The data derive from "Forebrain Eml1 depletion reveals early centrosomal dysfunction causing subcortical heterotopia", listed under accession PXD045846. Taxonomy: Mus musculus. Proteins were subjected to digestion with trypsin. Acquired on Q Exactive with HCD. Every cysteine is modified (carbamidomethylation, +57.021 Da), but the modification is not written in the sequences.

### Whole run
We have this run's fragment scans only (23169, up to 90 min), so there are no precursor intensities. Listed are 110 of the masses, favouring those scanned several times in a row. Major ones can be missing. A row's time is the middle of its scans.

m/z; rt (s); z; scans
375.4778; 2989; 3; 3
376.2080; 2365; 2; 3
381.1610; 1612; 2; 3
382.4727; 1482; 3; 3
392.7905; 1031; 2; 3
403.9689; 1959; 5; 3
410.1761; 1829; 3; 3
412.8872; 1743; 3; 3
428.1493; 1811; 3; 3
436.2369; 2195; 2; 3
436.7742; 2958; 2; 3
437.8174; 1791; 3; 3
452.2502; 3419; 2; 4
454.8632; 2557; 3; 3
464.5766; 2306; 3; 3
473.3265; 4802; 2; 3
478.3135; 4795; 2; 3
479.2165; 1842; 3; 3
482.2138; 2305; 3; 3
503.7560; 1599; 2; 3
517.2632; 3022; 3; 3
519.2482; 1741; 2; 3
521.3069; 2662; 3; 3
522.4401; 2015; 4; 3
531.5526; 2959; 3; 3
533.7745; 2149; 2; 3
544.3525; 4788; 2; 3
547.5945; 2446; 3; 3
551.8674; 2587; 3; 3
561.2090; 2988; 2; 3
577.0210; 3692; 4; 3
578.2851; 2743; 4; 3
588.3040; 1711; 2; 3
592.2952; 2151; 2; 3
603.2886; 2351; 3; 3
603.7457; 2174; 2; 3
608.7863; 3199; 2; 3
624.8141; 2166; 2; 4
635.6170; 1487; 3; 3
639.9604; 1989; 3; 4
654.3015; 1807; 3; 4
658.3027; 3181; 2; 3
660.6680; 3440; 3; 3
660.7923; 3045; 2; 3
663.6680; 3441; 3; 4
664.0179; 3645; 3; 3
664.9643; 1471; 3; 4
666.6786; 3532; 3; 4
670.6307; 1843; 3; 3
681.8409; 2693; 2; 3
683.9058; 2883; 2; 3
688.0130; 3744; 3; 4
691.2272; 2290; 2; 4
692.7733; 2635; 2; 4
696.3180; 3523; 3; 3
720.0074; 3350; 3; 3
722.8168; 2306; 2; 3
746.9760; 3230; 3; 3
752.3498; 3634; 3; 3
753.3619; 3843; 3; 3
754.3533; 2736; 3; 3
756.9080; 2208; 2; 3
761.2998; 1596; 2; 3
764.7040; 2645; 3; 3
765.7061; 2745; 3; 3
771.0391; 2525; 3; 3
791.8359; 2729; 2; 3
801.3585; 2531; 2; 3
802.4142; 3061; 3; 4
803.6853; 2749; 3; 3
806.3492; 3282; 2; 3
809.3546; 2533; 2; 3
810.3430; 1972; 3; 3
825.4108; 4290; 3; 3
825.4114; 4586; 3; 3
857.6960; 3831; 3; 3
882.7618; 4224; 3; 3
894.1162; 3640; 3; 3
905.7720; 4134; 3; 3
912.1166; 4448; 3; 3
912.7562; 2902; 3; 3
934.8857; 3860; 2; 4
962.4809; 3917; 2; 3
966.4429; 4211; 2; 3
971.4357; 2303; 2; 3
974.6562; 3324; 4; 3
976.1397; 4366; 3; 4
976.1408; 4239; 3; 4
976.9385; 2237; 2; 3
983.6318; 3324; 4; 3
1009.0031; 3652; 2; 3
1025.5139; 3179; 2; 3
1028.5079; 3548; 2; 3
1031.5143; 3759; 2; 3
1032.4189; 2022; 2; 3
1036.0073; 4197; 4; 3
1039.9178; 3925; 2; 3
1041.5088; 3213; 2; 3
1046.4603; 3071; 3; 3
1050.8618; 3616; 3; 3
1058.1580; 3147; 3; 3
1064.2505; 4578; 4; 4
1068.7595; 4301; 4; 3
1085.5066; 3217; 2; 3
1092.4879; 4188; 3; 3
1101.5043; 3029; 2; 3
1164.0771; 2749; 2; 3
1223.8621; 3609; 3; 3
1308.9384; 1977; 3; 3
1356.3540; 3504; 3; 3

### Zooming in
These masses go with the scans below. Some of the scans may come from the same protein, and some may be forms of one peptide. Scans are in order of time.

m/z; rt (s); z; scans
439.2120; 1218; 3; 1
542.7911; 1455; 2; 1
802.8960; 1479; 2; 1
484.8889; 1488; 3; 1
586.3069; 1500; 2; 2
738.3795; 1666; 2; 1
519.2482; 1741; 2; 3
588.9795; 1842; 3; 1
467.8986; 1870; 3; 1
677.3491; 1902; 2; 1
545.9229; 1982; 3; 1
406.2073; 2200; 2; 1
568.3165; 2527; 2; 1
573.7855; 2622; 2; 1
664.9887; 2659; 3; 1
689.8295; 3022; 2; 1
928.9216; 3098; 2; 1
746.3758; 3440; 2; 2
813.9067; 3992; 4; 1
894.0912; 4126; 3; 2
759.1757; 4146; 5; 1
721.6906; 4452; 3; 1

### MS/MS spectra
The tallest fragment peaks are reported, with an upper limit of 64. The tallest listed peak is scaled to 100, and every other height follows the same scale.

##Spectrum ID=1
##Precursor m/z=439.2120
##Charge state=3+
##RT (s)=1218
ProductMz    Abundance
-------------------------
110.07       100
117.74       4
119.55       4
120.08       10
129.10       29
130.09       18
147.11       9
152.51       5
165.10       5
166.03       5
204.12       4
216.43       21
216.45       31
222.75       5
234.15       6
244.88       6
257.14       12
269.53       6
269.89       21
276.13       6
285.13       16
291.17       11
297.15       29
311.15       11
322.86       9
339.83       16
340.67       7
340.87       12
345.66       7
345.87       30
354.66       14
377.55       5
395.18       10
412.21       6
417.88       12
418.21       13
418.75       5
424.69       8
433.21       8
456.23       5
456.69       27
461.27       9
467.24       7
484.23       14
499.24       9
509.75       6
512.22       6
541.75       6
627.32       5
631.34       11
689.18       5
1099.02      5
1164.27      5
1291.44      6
Hits:
1. HFQAHSM[Oxidation]GLGSK (99%)
From: Pyruvate carboxylase, mitochondrial (Pc, Q05920)
Peak assignments:
mz,ion
110.07,imm(H)
129.10,y1-H2O
456.69,b8²⁺
130.09,y1-NH3
285.13,b2
354.66,b6²⁺
484.23,b4
418.21,precursor-CH4SO³⁺ isotope
417.88,precursor-CH4SO³⁺
257.14,a2
291.17,y3
311.15,b5²⁺
631.34,y7-CH4SO
395.18,b3-H2O
120.08,imm(F)
461.27,y5
147.11,y1
433.21,precursor-H2O³⁺
345.66,b6-H2O²⁺
234.15,y2
276.13,internal FQ
541.75,b10²⁺
456.23,a4

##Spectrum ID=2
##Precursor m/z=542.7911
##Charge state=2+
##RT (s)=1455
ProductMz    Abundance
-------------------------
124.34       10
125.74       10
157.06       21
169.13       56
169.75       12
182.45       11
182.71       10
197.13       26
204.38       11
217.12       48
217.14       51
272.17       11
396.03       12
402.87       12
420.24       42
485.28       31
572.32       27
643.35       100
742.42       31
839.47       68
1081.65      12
Hits:
1. SSAPVASPNVR (99%)
From: Pyruvate carboxylase, mitochondrial (Pc, Q05920)
Peak assignments:
mz,ion
643.35,y6
839.47,y8
169.13,internal PV-CO
420.24,y8²⁺
742.42,y7
485.28,y4
572.32,y5
197.13,internal PV
157.06,b2-H2O

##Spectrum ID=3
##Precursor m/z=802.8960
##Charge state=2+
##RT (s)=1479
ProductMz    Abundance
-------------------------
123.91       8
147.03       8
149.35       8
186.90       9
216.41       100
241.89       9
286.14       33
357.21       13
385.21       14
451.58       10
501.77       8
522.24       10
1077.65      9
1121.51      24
Hits:
1. IGDVVGSSGANQQTSGK (60%)
From: Phospholipase A-2-activating protein (Plaa, P27612), if the peptide is right
Peak assignments:
mz,ion
286.14,b3
1121.51,y12
385.21,b4
357.21,a4

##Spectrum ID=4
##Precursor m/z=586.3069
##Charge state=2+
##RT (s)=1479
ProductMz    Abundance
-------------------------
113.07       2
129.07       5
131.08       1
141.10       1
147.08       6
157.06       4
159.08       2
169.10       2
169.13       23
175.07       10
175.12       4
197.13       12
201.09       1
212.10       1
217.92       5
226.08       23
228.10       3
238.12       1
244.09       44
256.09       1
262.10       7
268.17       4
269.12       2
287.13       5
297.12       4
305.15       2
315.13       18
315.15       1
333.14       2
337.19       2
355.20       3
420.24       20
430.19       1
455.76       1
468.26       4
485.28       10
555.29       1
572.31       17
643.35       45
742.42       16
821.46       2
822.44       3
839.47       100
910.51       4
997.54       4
Against scan 2, this peptide measures about 87.03 Da heavier. The peaks in common include scan 2's y4, y5, y6, y7, y8 and y8²⁺.
Hits:
1. SSSAPVASPNVR (99%)
From: Pyruvate carboxylase, mitochondrial (Pc, Q05920)
Peak assignments:
mz,ion
839.47,y8
643.35,y6
244.09,b3-H2O
169.13,internal PV-CO
420.24,y8²⁺
315.13,b4-H2O
572.31,y5
742.42,y7
197.13,internal PV
175.07,b2
485.28,y4
262.10,b3
147.08,a2
997.54,y10
157.06,b2-H2O
468.26,y4-NH3
268.17,internal APV
175.12,y1
910.51,y9
355.20,internal SAPV
822.44,y8-NH3
169.10,internal AP
159.08,internal SA
305.15,a4
333.14,b4
821.46,y8-H2O
212.10,internal PN
131.08,internal SA-CO
141.10,internal AP-CO
555.29,y5-NH3
430.19,b5
455.76,y9²⁺

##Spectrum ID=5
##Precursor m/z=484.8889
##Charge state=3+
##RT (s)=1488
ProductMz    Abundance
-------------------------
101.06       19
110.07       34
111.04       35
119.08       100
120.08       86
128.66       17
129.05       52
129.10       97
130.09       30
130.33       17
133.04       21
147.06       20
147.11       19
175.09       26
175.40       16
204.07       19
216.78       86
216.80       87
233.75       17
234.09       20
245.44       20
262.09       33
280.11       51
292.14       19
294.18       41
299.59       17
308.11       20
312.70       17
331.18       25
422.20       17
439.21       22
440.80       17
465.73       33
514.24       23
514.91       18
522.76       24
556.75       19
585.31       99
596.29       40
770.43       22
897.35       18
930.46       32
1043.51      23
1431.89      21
Hits:
1. TCFNCGKPGHFK (99%)
From: human endogenous retrovirus K endopeptidase (gag, Q61213)
Peak assignments:
mz,ion
585.31,y5
129.10,y1-H2O
120.08,imm(F)
294.18,y2
596.29,y10²⁺
110.07,imm(H)
465.73,y8²⁺
262.09,b2
930.46,y8
130.09,y1-NH3
522.76,y9²⁺
514.24,y9-NH3²⁺
439.21,internal PGHF
770.43,y7
133.04,imm(C(cam))
234.09,a2
147.11,y1
292.14,internal PGH

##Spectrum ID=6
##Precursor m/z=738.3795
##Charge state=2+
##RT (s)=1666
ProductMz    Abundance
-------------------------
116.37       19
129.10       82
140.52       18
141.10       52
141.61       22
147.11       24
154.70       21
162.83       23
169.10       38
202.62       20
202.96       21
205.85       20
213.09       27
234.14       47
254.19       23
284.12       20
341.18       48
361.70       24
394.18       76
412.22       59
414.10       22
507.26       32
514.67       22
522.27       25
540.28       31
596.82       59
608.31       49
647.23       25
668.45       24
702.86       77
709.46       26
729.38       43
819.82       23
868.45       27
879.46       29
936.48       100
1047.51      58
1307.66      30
Hits:
1. APDKQGGTLTLCSK (99%)
From: human endogenous retrovirus K endopeptidase (gag, Q61213)
Peak assignments:
mz,ion
936.48,y9
129.10,y1-H2O
702.86,y13²⁺
394.18,y3
596.82,y11²⁺
412.22,b4
1047.51,y10-NH3
141.10,a2
608.31,y5
341.18,internal PDK
234.14,y2
729.38,precursor-H2O²⁺
169.10,b2
507.26,y4
540.28,b5
1307.66,y12
879.46,y8
213.09,internal PD
868.45,b9
522.27,b5-H2O
147.11,y1
284.12,b3

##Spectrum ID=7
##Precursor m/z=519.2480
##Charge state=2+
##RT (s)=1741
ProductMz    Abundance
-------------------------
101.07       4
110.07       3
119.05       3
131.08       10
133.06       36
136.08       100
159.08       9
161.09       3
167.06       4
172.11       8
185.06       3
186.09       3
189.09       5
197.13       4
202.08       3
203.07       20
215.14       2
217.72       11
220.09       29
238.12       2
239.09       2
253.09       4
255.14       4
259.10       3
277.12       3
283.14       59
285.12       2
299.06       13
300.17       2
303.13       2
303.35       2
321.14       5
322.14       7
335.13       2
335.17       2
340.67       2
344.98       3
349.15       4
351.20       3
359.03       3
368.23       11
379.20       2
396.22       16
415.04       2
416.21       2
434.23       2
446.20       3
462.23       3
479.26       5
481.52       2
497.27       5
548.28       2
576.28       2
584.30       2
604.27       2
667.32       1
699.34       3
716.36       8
Hits:
1. SAYPGQITSN (99%)
From: Serine protease 1 (PRSS1, P00760, Bos taurus), a common contaminant
Peak assignments:
mz,ion
136.08,imm(Y)
283.14,internal PGQ
133.06,y1
220.09,y2
203.07,y2-NH3
396.22,internal PGQI
131.08,a2
159.08,b2
716.36,y7
322.14,b3
189.09,internal TS
321.14,y3
497.27,internal PGQIT
101.07,imm(Q)
197.13,internal IT-H2O
446.20,internal YPGQ
202.08,y2-H2O
186.09,internal GQ
161.09,internal TS-CO
215.14,internal IT
604.27,b6
576.28,a6
434.23,y4
303.13,y3-H2O
416.21,y4-H2O

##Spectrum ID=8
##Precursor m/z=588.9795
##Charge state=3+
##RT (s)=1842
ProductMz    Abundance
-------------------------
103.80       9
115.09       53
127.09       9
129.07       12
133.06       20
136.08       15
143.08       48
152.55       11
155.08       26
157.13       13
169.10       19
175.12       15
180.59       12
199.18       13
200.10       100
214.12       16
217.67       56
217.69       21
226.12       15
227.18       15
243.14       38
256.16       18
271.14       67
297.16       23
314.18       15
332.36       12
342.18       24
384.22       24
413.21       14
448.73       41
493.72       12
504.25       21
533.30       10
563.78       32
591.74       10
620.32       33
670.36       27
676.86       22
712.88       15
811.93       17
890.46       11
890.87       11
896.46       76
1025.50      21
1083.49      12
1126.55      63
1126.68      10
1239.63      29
Hits:
1. AAGAAAIITEPEHTKER (99%)
From: Protein RCC2 (Rcc2, Q8BK67)
Peak assignments:
mz,ion
200.10,b3
896.46,y7
271.14,b4
1126.55,y9
115.09,a2
143.08,b2
448.73,y7²⁺
243.14,a4
620.32,y10²⁺
563.78,y9²⁺
1239.63,y10
670.36,y5
342.18,b5
676.86,y11²⁺
504.25,y8-H2O²⁺
1025.50,y8
256.16,internal AAI
811.93,y15²⁺
214.12,internal AAA
175.12,y1
314.18,a5
227.18,internal II
413.21,b6
199.18,internal II-CO
129.07,internal AG
533.30,y4

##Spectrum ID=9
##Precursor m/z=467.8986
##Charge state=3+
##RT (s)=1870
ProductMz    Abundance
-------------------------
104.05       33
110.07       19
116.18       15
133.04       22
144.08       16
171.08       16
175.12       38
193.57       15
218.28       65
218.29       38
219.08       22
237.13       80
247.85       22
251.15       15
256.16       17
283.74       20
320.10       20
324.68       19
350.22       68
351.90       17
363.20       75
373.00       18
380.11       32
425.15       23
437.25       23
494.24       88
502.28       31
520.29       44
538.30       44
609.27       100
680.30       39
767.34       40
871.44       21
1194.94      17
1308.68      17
Hits:
1. VHLSTPSADMSTR (99%)
From: Methylcrotonoyl-CoA carboxylase subunit alpha, mitochondrial (Mccc1, Q99MR8)
Peak assignments:
mz,ion
609.27,y5
494.24,y4
237.13,b2
363.20,y3
350.22,b3
520.29,b5-H2O
538.30,b5
767.34,y7
680.30,y6
175.12,y1
104.05,imm(M)
437.25,b4
219.08,internal MS
110.07,imm(H)

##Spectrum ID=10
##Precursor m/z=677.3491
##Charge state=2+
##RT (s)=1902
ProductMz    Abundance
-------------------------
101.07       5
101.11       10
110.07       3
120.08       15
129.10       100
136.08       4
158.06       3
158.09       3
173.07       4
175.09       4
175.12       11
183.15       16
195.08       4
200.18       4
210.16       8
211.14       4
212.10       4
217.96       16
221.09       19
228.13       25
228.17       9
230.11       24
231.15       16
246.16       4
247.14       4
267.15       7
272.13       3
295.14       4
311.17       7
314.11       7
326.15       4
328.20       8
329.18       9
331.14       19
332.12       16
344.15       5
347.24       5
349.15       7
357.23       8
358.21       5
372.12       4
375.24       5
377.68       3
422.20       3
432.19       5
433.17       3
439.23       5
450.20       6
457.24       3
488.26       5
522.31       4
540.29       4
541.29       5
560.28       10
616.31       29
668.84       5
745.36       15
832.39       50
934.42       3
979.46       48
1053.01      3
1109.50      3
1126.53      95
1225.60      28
Hits:
1. KVFFSEGAQANR (99%)
From: Methylcrotonoyl-CoA carboxylase subunit alpha, mitochondrial (Mccc1, Q99MR8)
Peak assignments:
mz,ion
1126.53,y10
832.39,y8
979.46,y9
616.31,y6
1225.60,y11
745.36,y7
120.08,imm(F)
175.12,y1
101.11,a1
228.17,b2
357.23,b3-H2O
210.16,b2-H2O
267.15,internal FF-CO
668.84,precursor-NH3²⁺
375.24,b3
101.07,imm(Q)
488.26,y4
358.21,b3-NH3
347.24,a3
200.18,a2
295.14,internal FF
522.31,b4
211.14,b2-NH3
247.14,internal VF
272.13,y2-NH3
1109.50,y10-NH3
158.09,y1-NH3

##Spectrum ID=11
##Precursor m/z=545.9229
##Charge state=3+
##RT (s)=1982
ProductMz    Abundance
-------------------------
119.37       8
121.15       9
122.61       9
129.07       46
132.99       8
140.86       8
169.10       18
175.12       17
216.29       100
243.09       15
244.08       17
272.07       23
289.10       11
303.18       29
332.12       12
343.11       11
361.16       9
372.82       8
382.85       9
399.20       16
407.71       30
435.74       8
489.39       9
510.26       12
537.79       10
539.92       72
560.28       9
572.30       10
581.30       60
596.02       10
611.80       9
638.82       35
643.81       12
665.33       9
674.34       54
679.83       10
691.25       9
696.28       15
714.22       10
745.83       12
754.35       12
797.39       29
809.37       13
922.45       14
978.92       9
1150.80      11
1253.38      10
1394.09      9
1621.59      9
Hits:
1. QCADSFIPREEQR (99%)
From: Putative gag-pol protein (gag-pol, Q1W5W7)
Peak assignments:
mz,ion
539.92,precursor-H2O³⁺
581.30,y9²⁺
674.34,y11²⁺
638.82,y10²⁺
407.71,y6²⁺
303.18,y2
797.39,y6-NH3
272.07,b2-NH3
175.12,y1
399.20,y6-NH3²⁺
745.83,y12-NH3²⁺
754.35,y12²⁺
289.10,b2
343.11,b3-NH3
537.79,y8²⁺
572.30,y9-H2O²⁺
691.25,b6-H2O
665.33,y11-H2O²⁺

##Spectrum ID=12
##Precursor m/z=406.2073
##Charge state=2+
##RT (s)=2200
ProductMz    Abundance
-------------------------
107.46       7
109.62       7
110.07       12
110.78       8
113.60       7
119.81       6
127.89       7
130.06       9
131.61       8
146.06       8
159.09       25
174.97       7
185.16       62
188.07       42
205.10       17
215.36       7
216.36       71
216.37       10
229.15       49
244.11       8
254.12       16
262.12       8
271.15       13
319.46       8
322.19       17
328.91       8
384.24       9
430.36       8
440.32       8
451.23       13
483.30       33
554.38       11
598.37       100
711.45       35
Hits:
1. LAHEVGW (85%)
From: Large ribosomal subunit protein uL13 (Rpl13a, P19253)
Peak assignments:
mz,ion
159.09,imm(W)
205.10,y1
322.19,b3
451.23,b4
110.07,imm(H)
244.11,y2-H2O
262.12,y2

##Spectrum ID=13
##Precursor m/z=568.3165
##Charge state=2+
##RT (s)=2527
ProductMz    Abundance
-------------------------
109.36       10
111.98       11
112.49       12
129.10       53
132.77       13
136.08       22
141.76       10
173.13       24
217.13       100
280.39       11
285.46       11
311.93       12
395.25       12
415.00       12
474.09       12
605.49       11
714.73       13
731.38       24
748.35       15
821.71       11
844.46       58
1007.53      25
Hits:
1. KYIQELWR (90%)
From: Large ribosomal subunit protein eL15 (Rpl15, Q9CZM2)
Peak assignments:
mz,ion
844.46,y6
1007.53,y7
731.38,y5
136.08,imm(Y)

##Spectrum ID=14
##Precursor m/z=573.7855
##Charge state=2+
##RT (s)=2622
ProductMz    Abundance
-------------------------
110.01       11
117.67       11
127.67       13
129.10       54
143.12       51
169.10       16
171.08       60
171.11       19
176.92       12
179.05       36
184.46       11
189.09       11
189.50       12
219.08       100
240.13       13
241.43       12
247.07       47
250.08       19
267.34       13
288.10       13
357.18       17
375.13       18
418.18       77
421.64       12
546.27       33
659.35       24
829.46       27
Hits:
1. DMAGLLKPAAC (99%)
From: Pyruvate carboxylase, mitochondrial (Pc, Q05920)
Peak assignments:
mz,ion
219.08,a2
418.18,y4
143.12,internal GL-CO
247.07,b2
179.05,y1
546.27,y5
829.46,y8
659.35,y6
171.11,internal GL
250.08,y2
375.13,b4
169.10,internal PA
240.13,internal PAA

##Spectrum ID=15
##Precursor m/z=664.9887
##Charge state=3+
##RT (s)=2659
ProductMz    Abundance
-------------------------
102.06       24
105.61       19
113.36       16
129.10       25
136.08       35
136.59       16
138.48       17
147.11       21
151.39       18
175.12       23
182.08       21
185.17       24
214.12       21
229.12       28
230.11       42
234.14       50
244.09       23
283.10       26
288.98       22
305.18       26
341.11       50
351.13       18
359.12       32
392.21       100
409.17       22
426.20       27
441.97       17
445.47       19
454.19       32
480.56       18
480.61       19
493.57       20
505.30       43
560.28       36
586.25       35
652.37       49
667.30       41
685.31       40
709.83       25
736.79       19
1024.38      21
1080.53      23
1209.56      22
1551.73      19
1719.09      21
Hits:
1. EDNINVVEGNEQFISASK (99%)
From: Serine protease 1 (PRSS1, P00760, Bos taurus), a common contaminant
Peak assignments:
mz,ion
392.21,y4
234.14,y2
341.11,b3-H2O
652.37,y6
505.30,y5
667.30,b6-H2O
685.31,b6
586.25,b5
454.19,b4-H2O
359.12,b3
229.12,internal VE
305.18,y3
129.10,y1-H2O
102.06,a1
1080.53,y10
244.09,internal NE
1209.56,y11
147.11,y1
214.12,internal NV

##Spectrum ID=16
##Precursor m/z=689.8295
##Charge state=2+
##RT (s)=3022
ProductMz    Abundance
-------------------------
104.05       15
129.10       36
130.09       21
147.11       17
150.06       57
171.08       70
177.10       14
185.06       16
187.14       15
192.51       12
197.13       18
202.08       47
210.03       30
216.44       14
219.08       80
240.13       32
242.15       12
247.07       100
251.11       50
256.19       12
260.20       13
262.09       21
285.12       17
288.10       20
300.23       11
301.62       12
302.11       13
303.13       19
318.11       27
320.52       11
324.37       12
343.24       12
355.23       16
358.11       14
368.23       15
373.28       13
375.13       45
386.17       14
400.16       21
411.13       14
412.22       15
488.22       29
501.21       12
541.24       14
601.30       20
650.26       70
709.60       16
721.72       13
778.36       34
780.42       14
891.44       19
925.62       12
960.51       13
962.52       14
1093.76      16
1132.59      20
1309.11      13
Against scan 14, this peptide measures about 232.09 Da heavier. Recurring here: that scan's b2 and b4. Moved by the same mass: that scan's y1 to 411.13 (y3 here), y4 to 650.26 (y6 here), y5 to 778.36 (y7 here), y6 to 891.44 (y8 here).
Hits:
1. DMAGLLKPAACTM (99%)
From: Pyruvate carboxylase, mitochondrial (Pc, Q05920)
Peak assignments:
mz,ion
247.07,b2
219.08,a2
650.26,y6
150.06,y1
251.11,y2
375.13,b4
778.36,y7
240.13,internal PAA
488.22,b5
318.11,b3
400.16,internal PAAC
262.09,internal CT
1132.59,y11
601.30,b6
891.44,y8
355.23,internal AGLL
368.23,internal KPAA
104.05,imm(M)
411.13,y3
501.21,internal PAACT
242.15,internal AGL

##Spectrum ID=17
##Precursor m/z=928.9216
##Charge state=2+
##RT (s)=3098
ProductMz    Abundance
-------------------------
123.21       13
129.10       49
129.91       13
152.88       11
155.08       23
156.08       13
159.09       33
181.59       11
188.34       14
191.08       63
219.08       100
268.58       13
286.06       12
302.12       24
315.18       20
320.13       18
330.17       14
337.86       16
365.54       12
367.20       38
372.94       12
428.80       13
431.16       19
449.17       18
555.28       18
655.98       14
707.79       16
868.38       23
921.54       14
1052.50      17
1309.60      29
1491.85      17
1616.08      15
Hits:
1. M[Oxidation]ATEVAADALGEEWKGY (90%)
From: Small ribosomal subunit protein eS6 (Rps6, P62754)
Peak assignments:
mz,ion
219.08,b2
191.08,a2
367.20,y3
159.09,imm(W)
1309.60,y12
302.12,b3-H2O
868.38,y7
155.08,b2-CH4SO
315.18,internal WK
431.16,b4-H2O
555.28,b6-CH4SO
320.13,b3
449.17,b4
1052.50,y9
330.17,internal TEV

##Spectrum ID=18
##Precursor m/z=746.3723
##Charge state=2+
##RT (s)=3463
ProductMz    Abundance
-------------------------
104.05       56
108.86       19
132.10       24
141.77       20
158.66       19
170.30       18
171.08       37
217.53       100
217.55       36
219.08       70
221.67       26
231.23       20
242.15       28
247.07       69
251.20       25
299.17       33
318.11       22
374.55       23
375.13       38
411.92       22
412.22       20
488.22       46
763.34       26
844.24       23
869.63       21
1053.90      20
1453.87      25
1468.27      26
Relative to scan 16, the neutral mass is about 113.09 Da heavier. Recurring here: scan 16's b2, b3, b4 and b5. Moved by the same mass: that scan's y6 to 763.34 (y7 here).
Hits:
1. DMAGLLKPAACTML (90%)
From: Pyruvate carboxylase, mitochondrial (Pc, Q05920)
Peak assignments:
mz,ion
219.08,a2
247.07,b2
104.05,imm(M)
488.22,b5
375.13,b4
242.15,internal AGL
763.34,y7
132.10,y1
318.11,b3

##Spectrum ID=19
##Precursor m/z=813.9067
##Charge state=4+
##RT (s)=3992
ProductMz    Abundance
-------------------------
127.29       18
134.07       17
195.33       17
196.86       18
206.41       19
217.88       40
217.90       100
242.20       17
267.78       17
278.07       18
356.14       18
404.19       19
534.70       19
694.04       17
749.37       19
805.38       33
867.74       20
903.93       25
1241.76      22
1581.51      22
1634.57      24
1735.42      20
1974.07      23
Hits: not identified

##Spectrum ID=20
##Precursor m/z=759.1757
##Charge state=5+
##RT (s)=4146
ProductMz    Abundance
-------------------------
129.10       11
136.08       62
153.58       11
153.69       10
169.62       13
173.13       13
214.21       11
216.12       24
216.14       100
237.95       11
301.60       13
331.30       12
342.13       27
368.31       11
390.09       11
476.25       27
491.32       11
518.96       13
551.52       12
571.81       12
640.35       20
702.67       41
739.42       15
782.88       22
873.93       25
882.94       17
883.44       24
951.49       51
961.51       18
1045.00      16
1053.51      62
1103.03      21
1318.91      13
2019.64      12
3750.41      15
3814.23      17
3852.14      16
Hits:
1. ELEKDLIDRHGEEVTPEDVLSAAMYPDVFAQFK (60%)
From: Pyruvate carboxylase, mitochondrial (Pc, Q05920), if the peptide is right
Peak assignments:
mz,ion
136.08,imm(Y)
1053.51,b18²⁺
951.49,y8
702.67,b18³⁺
476.25,y8²⁺
342.13,internal PED
873.93,b15-H2O²⁺
883.44,b15²⁺ isotope
782.88,b13²⁺
1103.03,b19²⁺
640.35,y5
882.94,b15²⁺
1045.00,b18-NH3²⁺
739.42,y6
129.10,y1-H2O

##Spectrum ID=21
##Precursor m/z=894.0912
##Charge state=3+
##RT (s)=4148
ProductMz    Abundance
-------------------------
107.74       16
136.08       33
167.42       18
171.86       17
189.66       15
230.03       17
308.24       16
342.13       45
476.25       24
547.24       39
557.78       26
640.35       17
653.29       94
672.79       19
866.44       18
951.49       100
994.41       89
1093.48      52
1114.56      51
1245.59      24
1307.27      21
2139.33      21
Hits:
1. HGEEVTPEDVLSAAMYPDVFAQFK (90%)
From: Pyruvate carboxylase, mitochondrial (Pc, Q05920)
Peak assignments:
mz,ion
951.49,y8
653.29,b6
994.41,b9
1093.48,b10
1114.56,y9
342.13,internal PED
547.24,b10²⁺
136.08,imm(Y)
557.78,y9²⁺
1245.59,y10
476.25,y8²⁺
640.35,y5

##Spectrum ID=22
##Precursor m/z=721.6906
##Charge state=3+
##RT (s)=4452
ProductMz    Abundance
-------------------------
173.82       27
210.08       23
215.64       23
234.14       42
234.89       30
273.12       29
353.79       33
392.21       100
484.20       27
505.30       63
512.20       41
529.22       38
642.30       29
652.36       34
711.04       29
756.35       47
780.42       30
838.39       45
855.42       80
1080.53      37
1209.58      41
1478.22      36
Compared with scan 15, this peptide measures about 170.11 Da heavier. Shared peaks include that scan's y2, y4, y5, y6, y10 and y11. Moved by the same mass: that scan's b3 to 529.22 (b5 here), b5 to 756.35 (b7 here), b6 to 855.42 (b8 here).
Hits:
1. LGEDNINVVEGNEQFISASK (99%)
From: Serine protease 1 (PRSS1, P00760, Bos taurus), a common contaminant
Peak assignments:
mz,ion
392.21,y4
855.42,b8
505.30,y5
756.35,b7
838.39,b8-NH3
234.14,y2
512.20,b5-NH3
1209.58,y11
529.22,b5
1080.53,y10
652.36,y6
780.42,y7
642.30,b6

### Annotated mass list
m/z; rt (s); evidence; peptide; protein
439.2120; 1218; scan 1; HFQAHSM[Oxidation]GLGSK; Pc
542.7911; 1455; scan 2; SSAPVASPNVR; Pc
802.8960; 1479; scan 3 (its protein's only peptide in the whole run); IGDVVGSSGANQQTSGK (uncertain); Plaa, if the peptide is right (rests on one peptide)
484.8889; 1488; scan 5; TCFNCGKPGHFK; gag
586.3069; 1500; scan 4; SSSAPVASPNVR; Pc
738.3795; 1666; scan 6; APDKQGGTLTLCSK; gag
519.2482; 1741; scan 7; SAYPGQITSN; PRSS1 of Bos taurus, a contaminant
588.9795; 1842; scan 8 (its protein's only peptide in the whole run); AAGAAAIITEPEHTKER; Rcc2 (rests on one peptide)
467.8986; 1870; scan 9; VHLSTPSADMSTR; Mccc1
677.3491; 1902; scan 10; KVFFSEGAQANR; Mccc1
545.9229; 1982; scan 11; QCADSFIPREEQR; gag-pol
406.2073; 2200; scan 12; LAHEVGW; Rpl13a
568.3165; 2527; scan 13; KYIQELWR; Rpl15
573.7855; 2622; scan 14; DMAGLLKPAAC; Pc
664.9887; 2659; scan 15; EDNINVVEGNEQFISASK; PRSS1 of Bos taurus, a contaminant
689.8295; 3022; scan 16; DMAGLLKPAACTM; Pc
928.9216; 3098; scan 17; M[Oxidation]ATEVAADALGEEWKGY; Rps6
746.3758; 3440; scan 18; DMAGLLKPAACTML; Pc
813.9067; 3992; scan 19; unknown; -
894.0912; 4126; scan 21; HGEEVTPEDVLSAAMYPDVFAQFK; Pc
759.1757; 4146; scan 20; ELEKDLIDRHGEEVTPEDVLSAAMYPDVFAQFK (uncertain); Pc, if the peptide is right
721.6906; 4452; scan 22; LGEDNINVVEGNEQFISASK; PRSS1 of Bos taurus, a contaminant

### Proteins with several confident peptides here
- Scans 1, 2, 4, 14, 16, 18 and 21: 7 peptides of Pyruvate carboxylase, mitochondrial (Pc, Q05920). These scans cover residues 19-30, 742-755, 875-886 and 998-1021 of its 1178 residues. Scan 20 may belong here too.
- Scans 5 and 6: 2 peptides of human endogenous retrovirus K endopeptidase (gag, Q61213). These scans cover residues 459-470 and 475-488 of its 827 residues.
- Scans 7, 15 and 22: 3 peptides of Serine protease 1 (PRSS1, P00760, Bos taurus), a common contaminant. These scans cover residues 73-92 and 173-182 of its 246 residues.
- Scans 9 and 10: 2 peptides of Methylcrotonoyl-CoA carboxylase subunit alpha, mitochondrial (Mccc1, Q99MR8). These scans cover residues 399-411 and 692-703 of its 717 residues.